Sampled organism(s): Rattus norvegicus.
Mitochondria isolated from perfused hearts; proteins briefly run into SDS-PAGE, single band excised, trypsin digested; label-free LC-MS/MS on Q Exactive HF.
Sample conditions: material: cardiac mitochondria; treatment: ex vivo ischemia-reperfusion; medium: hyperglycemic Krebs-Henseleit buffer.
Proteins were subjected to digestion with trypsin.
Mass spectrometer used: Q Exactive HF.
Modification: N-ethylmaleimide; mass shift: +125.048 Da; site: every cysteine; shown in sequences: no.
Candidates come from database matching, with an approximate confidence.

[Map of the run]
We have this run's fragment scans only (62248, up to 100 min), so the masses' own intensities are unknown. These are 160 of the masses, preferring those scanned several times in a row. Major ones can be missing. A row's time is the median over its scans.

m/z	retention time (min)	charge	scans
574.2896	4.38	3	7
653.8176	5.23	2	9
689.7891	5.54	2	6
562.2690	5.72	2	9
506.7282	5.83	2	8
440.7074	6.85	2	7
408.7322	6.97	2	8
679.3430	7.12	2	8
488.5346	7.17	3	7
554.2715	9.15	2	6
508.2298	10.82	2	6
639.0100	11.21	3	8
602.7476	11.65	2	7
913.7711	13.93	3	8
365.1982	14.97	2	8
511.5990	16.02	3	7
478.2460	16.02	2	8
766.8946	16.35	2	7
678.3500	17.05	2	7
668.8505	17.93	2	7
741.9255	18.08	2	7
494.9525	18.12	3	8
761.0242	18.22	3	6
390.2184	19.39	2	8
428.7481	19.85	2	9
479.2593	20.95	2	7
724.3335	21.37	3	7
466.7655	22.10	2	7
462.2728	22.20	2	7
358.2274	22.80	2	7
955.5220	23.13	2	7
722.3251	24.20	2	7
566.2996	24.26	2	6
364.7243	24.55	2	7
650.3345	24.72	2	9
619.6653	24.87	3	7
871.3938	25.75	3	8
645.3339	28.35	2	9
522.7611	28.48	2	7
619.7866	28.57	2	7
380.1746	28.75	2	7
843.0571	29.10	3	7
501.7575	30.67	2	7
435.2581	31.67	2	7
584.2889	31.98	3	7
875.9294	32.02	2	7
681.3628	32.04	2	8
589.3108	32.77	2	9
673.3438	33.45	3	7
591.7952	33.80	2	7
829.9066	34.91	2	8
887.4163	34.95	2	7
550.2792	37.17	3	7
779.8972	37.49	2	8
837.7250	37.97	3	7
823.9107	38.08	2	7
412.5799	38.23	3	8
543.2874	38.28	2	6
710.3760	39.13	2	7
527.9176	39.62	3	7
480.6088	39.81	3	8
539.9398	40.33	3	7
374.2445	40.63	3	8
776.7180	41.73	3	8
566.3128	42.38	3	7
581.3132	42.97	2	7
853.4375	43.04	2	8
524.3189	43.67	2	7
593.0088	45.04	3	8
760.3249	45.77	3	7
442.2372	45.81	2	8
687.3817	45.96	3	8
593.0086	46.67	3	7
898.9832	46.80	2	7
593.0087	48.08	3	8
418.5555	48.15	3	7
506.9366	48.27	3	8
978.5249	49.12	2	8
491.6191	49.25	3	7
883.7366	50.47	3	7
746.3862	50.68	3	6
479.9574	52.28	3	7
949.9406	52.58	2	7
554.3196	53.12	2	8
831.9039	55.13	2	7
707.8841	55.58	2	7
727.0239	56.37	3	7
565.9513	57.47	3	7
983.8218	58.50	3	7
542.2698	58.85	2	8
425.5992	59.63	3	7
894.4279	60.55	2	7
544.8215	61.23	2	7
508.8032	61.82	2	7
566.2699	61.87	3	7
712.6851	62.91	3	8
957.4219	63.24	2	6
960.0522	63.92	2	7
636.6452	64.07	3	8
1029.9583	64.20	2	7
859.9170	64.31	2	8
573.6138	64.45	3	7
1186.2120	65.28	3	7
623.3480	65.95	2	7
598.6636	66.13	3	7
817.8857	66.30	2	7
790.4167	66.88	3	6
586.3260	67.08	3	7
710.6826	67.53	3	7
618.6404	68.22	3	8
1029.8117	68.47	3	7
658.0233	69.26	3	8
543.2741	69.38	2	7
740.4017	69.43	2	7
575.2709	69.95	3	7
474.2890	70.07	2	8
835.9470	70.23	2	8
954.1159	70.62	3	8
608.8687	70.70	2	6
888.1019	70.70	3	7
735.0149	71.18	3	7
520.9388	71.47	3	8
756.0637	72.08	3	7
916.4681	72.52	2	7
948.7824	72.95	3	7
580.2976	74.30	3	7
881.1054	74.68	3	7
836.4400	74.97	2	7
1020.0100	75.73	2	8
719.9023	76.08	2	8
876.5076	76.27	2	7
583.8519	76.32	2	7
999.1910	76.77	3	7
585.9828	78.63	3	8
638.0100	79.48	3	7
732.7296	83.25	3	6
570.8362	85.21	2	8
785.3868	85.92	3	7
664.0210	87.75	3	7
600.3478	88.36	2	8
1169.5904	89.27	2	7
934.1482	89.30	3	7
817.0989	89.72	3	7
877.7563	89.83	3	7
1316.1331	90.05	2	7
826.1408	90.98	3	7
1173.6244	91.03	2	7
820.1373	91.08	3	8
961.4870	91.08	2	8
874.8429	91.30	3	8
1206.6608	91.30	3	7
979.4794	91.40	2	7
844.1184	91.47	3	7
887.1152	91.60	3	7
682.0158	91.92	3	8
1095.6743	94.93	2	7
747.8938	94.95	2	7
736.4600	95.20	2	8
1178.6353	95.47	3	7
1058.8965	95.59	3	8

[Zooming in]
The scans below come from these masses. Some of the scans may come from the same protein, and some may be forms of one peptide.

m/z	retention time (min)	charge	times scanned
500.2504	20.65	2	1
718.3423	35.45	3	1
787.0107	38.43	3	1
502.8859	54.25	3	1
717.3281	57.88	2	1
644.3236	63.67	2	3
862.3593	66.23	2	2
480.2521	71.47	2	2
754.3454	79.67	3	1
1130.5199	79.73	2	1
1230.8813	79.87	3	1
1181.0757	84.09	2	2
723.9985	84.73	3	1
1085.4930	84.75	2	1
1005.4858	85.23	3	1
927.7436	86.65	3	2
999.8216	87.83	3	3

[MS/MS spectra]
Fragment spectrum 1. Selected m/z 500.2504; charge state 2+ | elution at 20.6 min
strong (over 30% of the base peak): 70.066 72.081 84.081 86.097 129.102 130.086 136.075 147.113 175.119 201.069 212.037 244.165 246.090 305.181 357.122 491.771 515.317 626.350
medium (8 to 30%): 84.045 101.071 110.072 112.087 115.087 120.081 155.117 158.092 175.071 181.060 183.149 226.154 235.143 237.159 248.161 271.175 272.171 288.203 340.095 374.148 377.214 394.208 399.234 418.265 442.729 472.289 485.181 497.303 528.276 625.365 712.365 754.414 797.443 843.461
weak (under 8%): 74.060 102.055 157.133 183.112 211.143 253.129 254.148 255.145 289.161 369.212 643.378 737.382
Fragment annotation: 70.066 imm(P) | 74.060 imm(T) | 84.045 imm(Q-NH3) | 84.081 imm(K-NH3) | 86.097 imm(L/I) | 101.071 imm(Q) | 129.102 y1-H2O | 130.086 y1-NH3 | 147.113 y1 | 183.149 int(PI-CO) | 201.069 a1 | 211.143 int(PI) | 248.161 y2 | 305.181 y3 | 340.095 b2-NH3 | 357.122 b2 | 369.212 int(PIGT) | 377.214 y7-H2O++ | 418.265 y4 | 485.181 b3 | 497.303 y5-H2O | 515.317 y5 | 625.365 y6-H2O | 626.350 y6-NH3 | 643.378 y6 | 754.414 y7-NH3
Possible identities:
1. CQQPIGTK 99%
Probably co-isolated: RLEEPSLR [z=2] - 175.119 y1 | 288.203 y2 | 399.234 b3 | 472.289 y4 | 528.276 b4 | 712.365 b6 | 843.461 y7

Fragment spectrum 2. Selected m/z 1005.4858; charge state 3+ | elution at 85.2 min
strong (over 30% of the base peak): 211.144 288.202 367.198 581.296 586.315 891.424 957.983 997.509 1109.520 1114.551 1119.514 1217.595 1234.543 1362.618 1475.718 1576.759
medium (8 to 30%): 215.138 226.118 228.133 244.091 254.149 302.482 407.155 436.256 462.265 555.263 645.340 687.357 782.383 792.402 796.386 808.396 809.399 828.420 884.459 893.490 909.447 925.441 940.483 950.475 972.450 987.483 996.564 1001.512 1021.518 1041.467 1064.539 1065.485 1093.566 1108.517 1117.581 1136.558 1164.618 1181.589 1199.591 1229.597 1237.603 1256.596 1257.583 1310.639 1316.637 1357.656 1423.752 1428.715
Fragment annotation: 586.315 y6 | 687.357 y7 | 891.424 y9 | 987.483 y10-NH3 | 1114.551 b10 | 1117.581 y11 | 1357.656 b12 | 1428.715 b13
Possible identities:
1. GVFHGIENFINEASYMSILGM[Oxidation]TPGLGDK via the M+1 peak 70%
2. GVFHGIENFIN[Deamidated]EASYMSILGM[Oxidation]TPGLGDK 5%
A deamidated peptide is hard to tell from a heavier isotope of the unmodified one.

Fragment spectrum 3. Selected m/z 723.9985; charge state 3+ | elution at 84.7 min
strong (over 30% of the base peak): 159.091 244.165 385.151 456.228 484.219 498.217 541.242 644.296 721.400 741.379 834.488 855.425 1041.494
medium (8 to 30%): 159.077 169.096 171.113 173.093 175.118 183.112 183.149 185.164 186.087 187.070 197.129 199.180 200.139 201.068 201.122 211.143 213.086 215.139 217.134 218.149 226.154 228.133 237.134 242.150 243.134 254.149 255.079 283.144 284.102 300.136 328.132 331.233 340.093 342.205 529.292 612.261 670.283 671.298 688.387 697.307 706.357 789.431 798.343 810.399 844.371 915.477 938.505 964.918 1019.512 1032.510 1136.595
Fragment annotation: 159.091 imm(W) | 201.068 a1 | 226.154 y2-H2O | 244.165 y2 | 300.136 a2 | 328.132 b2 | 385.151 b3 | 456.228 a4 | 484.219 b4 | 498.217 int(PDGID) | 529.292 y5 | 541.242 b5 | 670.283 b6 | 741.379 y7 | 855.425 y8 | 1041.494 y9
Possible identities:
1. CVGVGESDGSIWNPDGIDPK 99%

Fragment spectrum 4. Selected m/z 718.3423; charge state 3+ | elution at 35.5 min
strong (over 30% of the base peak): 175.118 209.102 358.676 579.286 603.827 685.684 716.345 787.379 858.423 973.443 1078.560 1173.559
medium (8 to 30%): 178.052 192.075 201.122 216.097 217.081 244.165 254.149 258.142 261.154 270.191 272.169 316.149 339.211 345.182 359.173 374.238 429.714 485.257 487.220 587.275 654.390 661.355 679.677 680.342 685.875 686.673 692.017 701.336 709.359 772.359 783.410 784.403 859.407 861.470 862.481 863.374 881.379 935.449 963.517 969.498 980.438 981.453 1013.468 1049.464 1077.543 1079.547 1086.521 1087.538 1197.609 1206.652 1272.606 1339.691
Fragment annotation: no ion series assigned
Possible identities: unidentified

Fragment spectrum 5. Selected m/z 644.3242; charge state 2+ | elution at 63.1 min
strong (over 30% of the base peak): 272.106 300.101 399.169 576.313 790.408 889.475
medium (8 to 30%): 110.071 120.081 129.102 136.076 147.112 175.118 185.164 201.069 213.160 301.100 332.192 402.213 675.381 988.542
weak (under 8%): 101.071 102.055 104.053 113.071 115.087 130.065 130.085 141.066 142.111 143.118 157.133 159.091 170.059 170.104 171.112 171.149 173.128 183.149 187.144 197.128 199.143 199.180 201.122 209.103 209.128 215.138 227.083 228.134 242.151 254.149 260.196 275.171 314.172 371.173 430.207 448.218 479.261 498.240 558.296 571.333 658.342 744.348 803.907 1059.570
Fragment annotation: 120.081 imm(F) | 129.102 y1-H2O | 130.085 y1-NH3 | 143.118 int(AV-CO) | 147.112 y1 | 171.112 int(AV) | 171.149 int(VV-CO) | 197.128 int(VP) | 199.143 int(VV) | 201.069 a1 | 201.122 y2-NH3 | 272.106 a2 | 275.171 y3 | 300.101 b2 | 314.172 int(VVD) | 332.192 y4 | 371.173 a3 | 399.169 b3 | 430.207 int(PFGGA) | 479.261 y5 | 498.240 b4 | 576.313 y6 | 675.381 y7 | 790.408 y8 | 889.475 y9 | 988.542 y10
Possible identities:
1. CAVVDVPFGGAK 99%

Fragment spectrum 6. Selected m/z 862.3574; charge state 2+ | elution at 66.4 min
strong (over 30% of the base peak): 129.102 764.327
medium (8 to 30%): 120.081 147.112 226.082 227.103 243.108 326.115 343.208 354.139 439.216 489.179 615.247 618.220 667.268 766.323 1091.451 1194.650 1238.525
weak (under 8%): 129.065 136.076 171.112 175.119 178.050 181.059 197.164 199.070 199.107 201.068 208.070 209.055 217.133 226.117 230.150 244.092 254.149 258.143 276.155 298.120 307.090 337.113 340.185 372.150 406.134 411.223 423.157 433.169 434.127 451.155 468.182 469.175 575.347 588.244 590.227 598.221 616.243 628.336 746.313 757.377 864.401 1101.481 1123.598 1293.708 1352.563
Fragment annotation: 120.081 imm(F) | 129.102 y1-H2O | 136.076 imm(Y) | 147.112 y1 | 226.082 b2-H2O | 243.108 int(NQ) | 244.092 b2 | 258.143 y2-H2O | 276.155 y2 | 298.120 int(PC-CO) | 326.115 int(PC) | 354.139 b3-H2O | 372.150 b3 | 439.216 y3 | 468.182 b4-H2O | 489.179 int(PCY) | 588.244 int(VPCY) | 615.247 b5-H2O | 616.243 b5-NH3 | 618.220 int(PCYE) | 667.268 y4 | 746.313 y5-H2O | 764.327 y5 | 1091.451 y7 | 1238.525 y8 | 1352.563 y9
Possible identities:
1. ENQNFCVPCYEK 99%

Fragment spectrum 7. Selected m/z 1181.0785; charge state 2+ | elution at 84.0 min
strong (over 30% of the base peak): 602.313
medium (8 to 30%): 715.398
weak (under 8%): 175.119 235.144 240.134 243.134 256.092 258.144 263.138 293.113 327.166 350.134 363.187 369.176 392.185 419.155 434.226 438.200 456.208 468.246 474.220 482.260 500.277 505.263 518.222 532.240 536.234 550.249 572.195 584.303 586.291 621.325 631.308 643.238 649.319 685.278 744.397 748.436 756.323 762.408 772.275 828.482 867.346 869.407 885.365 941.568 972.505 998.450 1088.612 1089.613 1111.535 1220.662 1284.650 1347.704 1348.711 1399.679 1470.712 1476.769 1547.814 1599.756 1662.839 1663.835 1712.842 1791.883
Fragment annotation: 235.144 a2 | 240.134 int(PAA) | 243.134 int(LE) | 258.144 y2-H2O | 263.138 b2 | 293.113 int(YE) | 327.166 int(PAAS) | 350.134 int(YEG) | 363.187 y3 | 392.185 b3 | 434.226 y4 | 456.208 int(PAASE) | 505.263 y5 | 518.222 b5-H2O | 536.234 b5 | 584.303 y6-H2O | 602.313 y6 | 621.325 a6 | 631.308 b6-H2O | 649.319 b6 | 715.398 y7 | 744.397 b7-H2O | 762.408 b7 | 828.482 y8 | 941.568 y9 | 1284.650 y11 | 1399.679 y12 | 1470.712 y13 | 1599.756 y14 | 1712.842 y15
Possible identities:
1. VYEGSILEADCDILIPAASEK 99%

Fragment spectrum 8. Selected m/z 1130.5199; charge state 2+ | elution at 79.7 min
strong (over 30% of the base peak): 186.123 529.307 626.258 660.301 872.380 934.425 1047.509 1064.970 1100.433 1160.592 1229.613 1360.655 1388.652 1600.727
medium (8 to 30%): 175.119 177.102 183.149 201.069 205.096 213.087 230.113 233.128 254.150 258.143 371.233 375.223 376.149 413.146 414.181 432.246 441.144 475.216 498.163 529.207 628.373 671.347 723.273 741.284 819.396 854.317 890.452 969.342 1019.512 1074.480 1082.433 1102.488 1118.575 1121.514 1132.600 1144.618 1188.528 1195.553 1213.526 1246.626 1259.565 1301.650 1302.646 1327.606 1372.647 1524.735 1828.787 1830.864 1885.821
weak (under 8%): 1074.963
Fragment annotation: 177.102 a2 | 186.123 int(GK) | 205.096 b2 | 213.087 int(PD) | 375.223 y3 | 414.181 int(CGK) | 432.246 y4 | 441.144 int(CPD) | 498.163 int(PDCG) | 529.207 int(DCGK) | 626.258 int(PDCGK) | 660.301 y5 | 741.284 int(PDCGKD) | 819.396 b7 | 872.380 y7 | 934.425 b8 | 1019.512 a9 | 1047.509 b9 | 1064.970 b17++ | 1082.433 y8-H2O | 1100.433 y8 | 1121.514 precursor-H2O++ | 1132.600 a10 | 1160.592 b10 | 1213.526 y9 | 1360.655 a11 | 1388.652 b11 | 1600.727 b13 | 1828.787 b14 | 1885.821 b15
Possible identities:
1. GFLTERDDILCPDCGKDI 99%

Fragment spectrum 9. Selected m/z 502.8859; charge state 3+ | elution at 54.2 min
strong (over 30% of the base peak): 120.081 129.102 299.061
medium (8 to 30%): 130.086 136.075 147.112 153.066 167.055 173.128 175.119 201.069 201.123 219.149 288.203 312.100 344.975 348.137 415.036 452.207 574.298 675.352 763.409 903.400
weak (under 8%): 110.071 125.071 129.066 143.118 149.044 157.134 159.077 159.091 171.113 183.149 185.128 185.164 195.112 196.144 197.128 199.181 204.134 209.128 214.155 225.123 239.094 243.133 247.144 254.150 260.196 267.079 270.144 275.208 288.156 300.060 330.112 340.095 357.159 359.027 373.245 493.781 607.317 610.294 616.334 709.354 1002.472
Fragment annotation: 120.081 imm(F) | 129.102 y1-H2O | 130.086 y1-NH3 | 147.112 y1 | 275.208 y2 | 330.112 a2 | 340.095 b2-H2O | 452.207 y6++ | 574.298 y4 | 675.352 y5 | 903.400 y6 | 1002.472 y7
Possible identities:
1. ECFVCTACKK 99%

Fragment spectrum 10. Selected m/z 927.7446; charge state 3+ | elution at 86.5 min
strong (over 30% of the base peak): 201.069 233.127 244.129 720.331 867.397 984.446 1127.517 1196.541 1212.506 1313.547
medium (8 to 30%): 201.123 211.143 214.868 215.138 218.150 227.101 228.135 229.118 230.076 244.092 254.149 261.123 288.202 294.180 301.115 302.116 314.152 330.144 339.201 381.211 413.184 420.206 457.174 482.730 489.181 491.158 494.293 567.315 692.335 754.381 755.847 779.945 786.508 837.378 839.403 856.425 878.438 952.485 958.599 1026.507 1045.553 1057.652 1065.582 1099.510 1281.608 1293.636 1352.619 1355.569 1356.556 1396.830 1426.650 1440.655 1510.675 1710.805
Fragment annotation: 201.123 y2-NH3 | 218.150 y2 | 381.211 y3 | 457.174 int(CDL) | 482.730 b8++ | 489.181 int(PYC) | 491.158 int(FCD) | 494.293 y4 | 692.335 a6 | 720.331 b6 | 837.378 y6 | 839.403 a7 | 867.397 b7 | 984.446 y7 | 1127.517 b9 | 1212.506 y8 | 1313.547 y9 | 1355.569 b10 | 1426.650 y10
Possible identities:
1. FTARDEFPYCLTCFCDLYAK 90%

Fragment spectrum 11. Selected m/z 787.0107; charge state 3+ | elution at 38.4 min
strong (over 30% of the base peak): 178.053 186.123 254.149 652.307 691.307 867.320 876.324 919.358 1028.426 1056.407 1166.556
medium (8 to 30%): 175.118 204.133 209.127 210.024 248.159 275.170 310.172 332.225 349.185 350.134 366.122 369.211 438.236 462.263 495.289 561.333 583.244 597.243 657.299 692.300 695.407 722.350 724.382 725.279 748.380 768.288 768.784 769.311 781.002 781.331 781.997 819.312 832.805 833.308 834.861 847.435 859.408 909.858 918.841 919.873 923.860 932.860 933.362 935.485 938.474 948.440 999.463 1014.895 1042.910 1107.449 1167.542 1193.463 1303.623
Fragment annotation: 186.123 int(GK) | 332.225 y3 | 349.185 int(YGK) | 366.122 int(CH) | 495.289 y4 | 597.243 b8++ | 652.307 y10++ | 691.307 b5 | 695.407 y6 | 768.288 b10++ | 768.784 b10++ M+1 | 781.002 precursor-H2O+++ | 781.331 precursor-NH3+++ | 832.805 b11++ | 833.308 b11++ M+1 | 834.861 y12++ | 867.320 b12-H2O++ | 876.324 b12++ | 919.358 b6 | 923.860 b13-H2O++ | 932.860 b13++ | 933.362 b13++ M+1 | 938.474 y8 | 1042.910 b15++ | 1056.407 b7 | 1166.556 y9 | 1193.463 b8 | 1303.623 y10
Possible identities:
1. [Acetyl]-TERFDCHHCNESLYGKK 99%

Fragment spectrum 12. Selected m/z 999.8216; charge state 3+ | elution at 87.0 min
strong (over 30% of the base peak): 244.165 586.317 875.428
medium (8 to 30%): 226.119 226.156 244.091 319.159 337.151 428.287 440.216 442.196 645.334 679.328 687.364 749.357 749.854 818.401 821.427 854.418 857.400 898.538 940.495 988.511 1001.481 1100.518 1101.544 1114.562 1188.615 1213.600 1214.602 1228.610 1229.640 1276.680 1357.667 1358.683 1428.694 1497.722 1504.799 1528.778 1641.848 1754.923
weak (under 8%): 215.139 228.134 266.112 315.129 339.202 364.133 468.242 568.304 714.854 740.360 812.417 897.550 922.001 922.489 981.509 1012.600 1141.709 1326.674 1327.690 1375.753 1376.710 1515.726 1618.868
Fragment annotation: 228.134 int(IN) | 244.091 int(EN) | 315.129 int(NEA) | 319.159 y3 | 440.216 int(PGLGD) | 568.304 y6-H2O | 586.317 y6 | 679.328 b12++ | 687.364 y7 | 714.854 b13++ | 740.360 b7 | 749.357 b14-H2O++ | 749.854 b14-NH3++ | 818.401 y8 | 854.418 b8 | 875.428 y9 | 988.511 y10 | 1001.481 b9 | 1114.562 b10 | 1188.615 y12 | 1228.610 b11 | 1357.667 b12 | 1358.683 b12 M+1 | 1428.694 b13 | 1497.722 b14-H2O | 1515.726 b14
Possible identities:
1. GVFHGIENFINEASYMSILGMTPGLGDK 99%

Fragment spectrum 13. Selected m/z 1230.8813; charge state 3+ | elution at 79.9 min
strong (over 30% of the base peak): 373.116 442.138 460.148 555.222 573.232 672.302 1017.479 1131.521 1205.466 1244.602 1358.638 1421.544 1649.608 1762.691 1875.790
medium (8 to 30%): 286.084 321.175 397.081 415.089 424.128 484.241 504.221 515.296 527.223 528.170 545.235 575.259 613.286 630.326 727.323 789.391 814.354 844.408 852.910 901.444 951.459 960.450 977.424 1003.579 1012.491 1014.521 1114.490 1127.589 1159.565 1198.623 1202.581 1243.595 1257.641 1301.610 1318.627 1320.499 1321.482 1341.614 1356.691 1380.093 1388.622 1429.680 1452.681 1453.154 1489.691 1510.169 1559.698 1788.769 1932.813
Fragment annotation: 286.084 b2 | 321.175 y3 | 373.116 b3 | 442.138 b4-H2O | 460.148 b4 | 484.241 y4 | 515.296 int(PFAAK) | 545.235 a5 | 555.222 b5-H2O | 573.232 b5 | 613.286 y5 | 672.302 b6 | 727.323 y6 | 814.354 y7 | 844.408 b15++ | 977.424 y8 | 1012.491 b9 | 1159.565 b10 | 1205.466 y9 | 1243.595 b21++ | 1301.610 b12 | 1320.499 y10 | 1380.093 y22-NH3++ | 1388.622 y22++ | 1421.544 y11 | 1452.681 y23++ | 1510.169 y24++ | 1559.698 y25++ | 1649.608 y12 | 1762.691 y13 | 1875.790 y14
Possible identities:
1. CGSSLVDKPFAAKEEQLLCTDCYSNEYSSK 99%

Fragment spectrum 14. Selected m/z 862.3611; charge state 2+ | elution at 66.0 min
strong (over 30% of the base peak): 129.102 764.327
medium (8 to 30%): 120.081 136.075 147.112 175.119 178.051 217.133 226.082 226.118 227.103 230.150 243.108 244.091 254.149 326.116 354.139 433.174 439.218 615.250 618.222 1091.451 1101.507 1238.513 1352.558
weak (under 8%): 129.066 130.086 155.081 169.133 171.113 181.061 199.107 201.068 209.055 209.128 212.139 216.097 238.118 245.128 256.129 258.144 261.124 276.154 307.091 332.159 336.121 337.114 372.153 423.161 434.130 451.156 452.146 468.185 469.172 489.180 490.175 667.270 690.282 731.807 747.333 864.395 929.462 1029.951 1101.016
Same precursor as scan 6 and at about the same time. The peaks in common include scan 6's y1, y2, y3, y4, y5, y7, y8 and y9.
Fragment annotation: 120.081 imm(F) | 129.102 y1-H2O | 130.086 y1-NH3 | 136.075 imm(Y) | 147.112 y1 | 216.097 a2 | 226.082 b2-H2O | 243.108 int(NQ) | 244.091 b2 | 258.144 y2-H2O | 276.154 y2 | 326.116 int(PC) | 354.139 b3-H2O | 372.153 b3 | 439.218 y3 | 468.185 b4-H2O | 469.172 b4-NH3 | 489.180 int(PCY) | 490.175 int(NFC) | 615.250 b5-H2O | 618.222 int(PCYE) | 667.270 y4 | 731.807 y10-H2O++ | 764.327 y5 | 1091.451 y7 | 1238.513 y8 | 1352.558 y9
Possible identities:
1. ENQNFCVPCYEK 99%

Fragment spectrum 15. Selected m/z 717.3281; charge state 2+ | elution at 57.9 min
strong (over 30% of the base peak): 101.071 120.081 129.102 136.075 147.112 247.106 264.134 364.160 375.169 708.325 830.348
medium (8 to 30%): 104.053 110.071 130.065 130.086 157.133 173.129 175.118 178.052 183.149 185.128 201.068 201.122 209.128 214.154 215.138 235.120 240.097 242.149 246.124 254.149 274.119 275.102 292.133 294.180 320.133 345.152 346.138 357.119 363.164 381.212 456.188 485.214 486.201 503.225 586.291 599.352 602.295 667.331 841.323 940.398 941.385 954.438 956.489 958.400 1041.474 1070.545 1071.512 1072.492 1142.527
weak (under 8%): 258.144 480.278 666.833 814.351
Fragment annotation: 101.071 a1 | 129.102 y1-H2O | 130.086 y1-NH3 | 136.075 imm(Y) | 147.112 y1 | 157.133 int(AL-CO) | 185.128 int(AL) | 214.154 int(LQ-CO) | 242.149 int(LQ) | 264.134 a2 | 274.119 b2-H2O | 275.102 b2-NH3 | 345.152 b3-H2O | 346.138 b3-NH3 | 357.119 int(QC) | 363.164 b3 | 375.169 y2 | 456.188 int(QCV) | 485.214 y3-H2O | 486.201 y3-NH3 | 503.225 y3 | 586.291 b5-H2O | 602.295 y4 | 708.325 precursor-H2O++ | 814.351 b6-H2O | 830.348 y5 | 941.385 y6-NH3 | 958.400 y6 | 1041.474 b8-H2O | 1142.527 y8
Possible identities:
1. QYALQCVQCK 99%

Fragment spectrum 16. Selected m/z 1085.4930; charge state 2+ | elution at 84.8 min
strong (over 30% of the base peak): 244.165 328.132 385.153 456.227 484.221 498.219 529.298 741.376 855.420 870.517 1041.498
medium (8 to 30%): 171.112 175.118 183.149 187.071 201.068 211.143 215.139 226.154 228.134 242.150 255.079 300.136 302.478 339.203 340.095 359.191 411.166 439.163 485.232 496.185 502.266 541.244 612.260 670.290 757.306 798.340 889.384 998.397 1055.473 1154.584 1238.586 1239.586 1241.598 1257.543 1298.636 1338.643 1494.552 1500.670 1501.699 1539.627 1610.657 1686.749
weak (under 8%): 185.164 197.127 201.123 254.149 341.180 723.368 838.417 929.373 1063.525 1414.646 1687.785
The same neutral mass as scan 3, at another charge and at about the same time. Shared peaks include that scan's b4, b5, b6, y2, y5, y7, y8 and y9.
Fragment annotation: 171.112 int(GI) | 187.071 int(GE) | 201.068 a1 | 201.123 int(SI) | 226.154 y2-H2O | 244.165 y2 | 300.136 a2 | 328.132 b2 | 341.180 y3-H2O | 359.191 y3 | 385.153 b3 | 456.227 a4 | 484.221 b4 | 498.219 int(PDGID) | 529.298 y5 | 541.244 b5 | 670.290 b6 | 723.368 y7-H2O | 741.376 y7 | 855.420 y8 | 929.373 b9 | 998.397 b10-H2O | 1041.498 y9 | 1154.584 y10 | 1298.636 y12 | 1686.749 y16
Possible identities:
1. CVGVGESDGSIWNPDGIDPK 99%

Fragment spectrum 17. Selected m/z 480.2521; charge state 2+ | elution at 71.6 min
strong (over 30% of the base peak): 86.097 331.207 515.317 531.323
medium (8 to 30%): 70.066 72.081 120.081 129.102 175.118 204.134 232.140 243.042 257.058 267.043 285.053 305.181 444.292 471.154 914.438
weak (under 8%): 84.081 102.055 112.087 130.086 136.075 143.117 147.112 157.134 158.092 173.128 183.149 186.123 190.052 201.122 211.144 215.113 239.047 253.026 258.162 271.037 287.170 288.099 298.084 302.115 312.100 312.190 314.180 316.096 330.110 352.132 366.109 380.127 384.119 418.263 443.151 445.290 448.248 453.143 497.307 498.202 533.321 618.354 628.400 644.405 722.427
Fragment annotation: 72.081 imm(V) | 86.097 imm(L/I) | 112.087 imm(R-NH3) | 158.092 y1-NH3 | 173.128 int(SL-CO) | 175.118 y1 | 201.122 int(SL) | 215.113 y2-NH3 | 232.140 y2 | 288.099 a2 | 298.084 b2-H2O | 314.180 y3-NH3 | 316.096 b2 | 331.207 y3 | 444.292 y4 | 498.202 b4-H2O | 531.323 y5 | 644.405 y6
Possible identities:
1. CSLSLVGR 99%

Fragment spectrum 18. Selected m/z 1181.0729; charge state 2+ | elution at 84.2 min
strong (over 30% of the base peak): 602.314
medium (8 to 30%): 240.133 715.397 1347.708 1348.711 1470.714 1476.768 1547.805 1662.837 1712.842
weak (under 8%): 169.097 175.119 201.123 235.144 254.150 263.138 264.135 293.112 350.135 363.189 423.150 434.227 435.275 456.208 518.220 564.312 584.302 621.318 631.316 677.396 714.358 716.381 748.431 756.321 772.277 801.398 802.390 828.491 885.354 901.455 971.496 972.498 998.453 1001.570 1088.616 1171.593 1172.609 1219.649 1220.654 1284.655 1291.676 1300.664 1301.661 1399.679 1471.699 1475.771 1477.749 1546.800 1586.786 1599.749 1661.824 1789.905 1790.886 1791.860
Same precursor as scan 7 and at about the same time. The peaks in common include scan 7's y6, y7, y8, y11, y12, y13, y14 and y15.
Fragment annotation: 235.144 a2 | 240.133 int(PAA) | 263.138 b2 | 350.135 int(YEG) | 363.189 y3 | 434.227 y4 | 456.208 int(PAASE) | 518.220 b5-H2O | 584.302 y6-H2O | 602.314 y6 | 631.316 b6-H2O | 715.397 y7 | 828.491 y8 | 1284.655 y11 | 1399.679 y12 | 1470.714 y13 | 1599.749 y14 | 1712.842 y15
Possible identities:
1. VYEGSILEADCDILIPAASEK 90%

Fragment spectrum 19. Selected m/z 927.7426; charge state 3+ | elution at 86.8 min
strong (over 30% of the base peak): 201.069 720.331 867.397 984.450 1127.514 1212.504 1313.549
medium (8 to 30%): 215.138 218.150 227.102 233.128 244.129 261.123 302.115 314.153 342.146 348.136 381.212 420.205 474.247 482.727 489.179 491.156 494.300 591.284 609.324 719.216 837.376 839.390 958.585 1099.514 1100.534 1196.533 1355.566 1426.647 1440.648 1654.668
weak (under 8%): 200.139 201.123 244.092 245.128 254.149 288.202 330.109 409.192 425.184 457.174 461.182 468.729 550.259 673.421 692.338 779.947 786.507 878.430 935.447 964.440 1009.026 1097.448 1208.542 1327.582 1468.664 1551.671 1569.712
The same precursor as scan 10 and at about the same time. Recurring here: that scan's y2, y3, y4, y6, y7, y8, y9 and y10.
Fragment annotation: 200.139 y2-H2O | 201.123 y2-NH3 | 215.138 int(LT) | 218.150 y2 | 233.128 int(PY-CO) | 245.128 int(FP) | 261.123 int(PY) | 302.115 int(TC-CO) | 314.153 int(CL-CO) | 330.109 int(TC) | 342.146 int(CL) | 381.212 y3 | 457.174 int(CDL) | 482.727 b8++ | 489.179 int(PYC) | 491.156 int(FCD) | 494.300 y4 | 591.284 b5 | 609.324 y5 | 692.338 a6 | 719.216 int(CFCD) | 720.331 b6 | 837.376 y6 | 867.397 b7 | 964.440 b8 | 984.450 y7 | 1099.514 a9 | 1127.514 b9 | 1212.504 y8 | 1313.549 y9 | 1327.582 a10 | 1355.566 b10 | 1426.647 y10 | 1468.664 b11 | 1551.671 b12-H2O | 1569.712 b12 | 1654.668 y11
Possible identities:
1. FTARDEFPYCLTCFCDLYAK 99%

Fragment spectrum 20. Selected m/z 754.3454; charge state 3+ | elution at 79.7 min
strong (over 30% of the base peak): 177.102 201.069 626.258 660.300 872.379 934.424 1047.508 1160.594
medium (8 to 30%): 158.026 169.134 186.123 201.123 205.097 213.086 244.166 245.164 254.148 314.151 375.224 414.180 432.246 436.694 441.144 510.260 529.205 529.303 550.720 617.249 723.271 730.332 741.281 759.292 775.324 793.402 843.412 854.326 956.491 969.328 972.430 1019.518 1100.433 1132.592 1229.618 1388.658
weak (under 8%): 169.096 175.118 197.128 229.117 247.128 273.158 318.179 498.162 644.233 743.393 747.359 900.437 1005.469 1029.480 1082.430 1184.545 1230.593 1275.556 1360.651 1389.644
Fragment annotation: 177.102 a2 | 186.123 int(GK) | 205.097 b2 | 213.086 int(PD) | 229.117 y2-H2O | 247.128 y2 | 318.179 b3 | 375.224 y3 | 414.180 int(CGK) | 432.246 y4 | 436.694 y7++ | 441.144 int(CPD) | 498.162 int(PDCG) | 529.205 int(DCGK) | 550.720 y8++ | 626.258 int(PDCGK) | 660.300 y5 | 741.281 int(PDCGKD) | 775.324 y6 | 872.379 y7 | 934.424 b8 | 1019.518 a9 | 1047.508 b9 | 1082.430 y8-H2O | 1100.433 y8 | 1132.592 a10 | 1160.594 b10 | 1360.651 a11 | 1388.658 b11
Possible identities:
1. GFLTERDDILCPDCGKDI via the M+1 peak 99%

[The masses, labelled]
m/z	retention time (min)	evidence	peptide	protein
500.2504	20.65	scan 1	CQQPIGTK	Fhl2
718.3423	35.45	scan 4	unknown	-
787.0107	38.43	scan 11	[Acetyl]-TERFDCHHCNESLYGKK	Fhl2
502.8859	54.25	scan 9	ECFVCTACKK	Fhl2
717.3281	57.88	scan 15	QYALQCVQCK	Fhl2
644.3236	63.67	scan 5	CAVVDVPFGGAK	Glud1
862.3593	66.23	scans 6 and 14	ENQNFCVPCYEK	Fhl2
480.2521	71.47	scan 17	CSLSLVGR	Fhl2
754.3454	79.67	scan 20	GFLTERDDILCPDCGKDI via the M+1 peak	Fhl2
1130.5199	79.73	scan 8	GFLTERDDILCPDCGKDI	Fhl2
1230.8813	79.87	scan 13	CGSSLVDKPFAAKEEQLLCTDCYSNEYSSK	Fhl2
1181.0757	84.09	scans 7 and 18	VYEGSILEADCDILIPAASEK	Glud1
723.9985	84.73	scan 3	CVGVGESDGSIWNPDGIDPK	Glud1
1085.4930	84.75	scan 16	CVGVGESDGSIWNPDGIDPK	Glud1
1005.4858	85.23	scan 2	GVFHGIENFINEASYMSILGM[Oxidation]TPGLGDK via the M+1 peak (uncertain)	Glud1, if the peptide is right
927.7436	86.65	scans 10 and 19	FTARDEFPYCLTCFCDLYAK	Fhl2
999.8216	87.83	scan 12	GVFHGIENFINEASYMSILGMTPGLGDK	Glud1

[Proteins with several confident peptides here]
- Scans 1, 6, 8, 9, 10, 11, 13, 14, 15, 17, 19 and 20: 9 peptides of Four and a half LIM domains protein 2 (Fhl2, O35115). These scans cover residues 2-18, 71-100, 132-139, 145-166, 184-193, 200-219 and 254-279 of its 279 residues.
- Scans 3, 5, 7, 12, 16 and 18: 4 peptides of Glutamate dehydrogenase 1, mitochondrial (Glud1, P10860). These scans cover residues 172-183, 275-302, 327-346 and 366-386 of its 558 residues. Scan 2 may belong here too.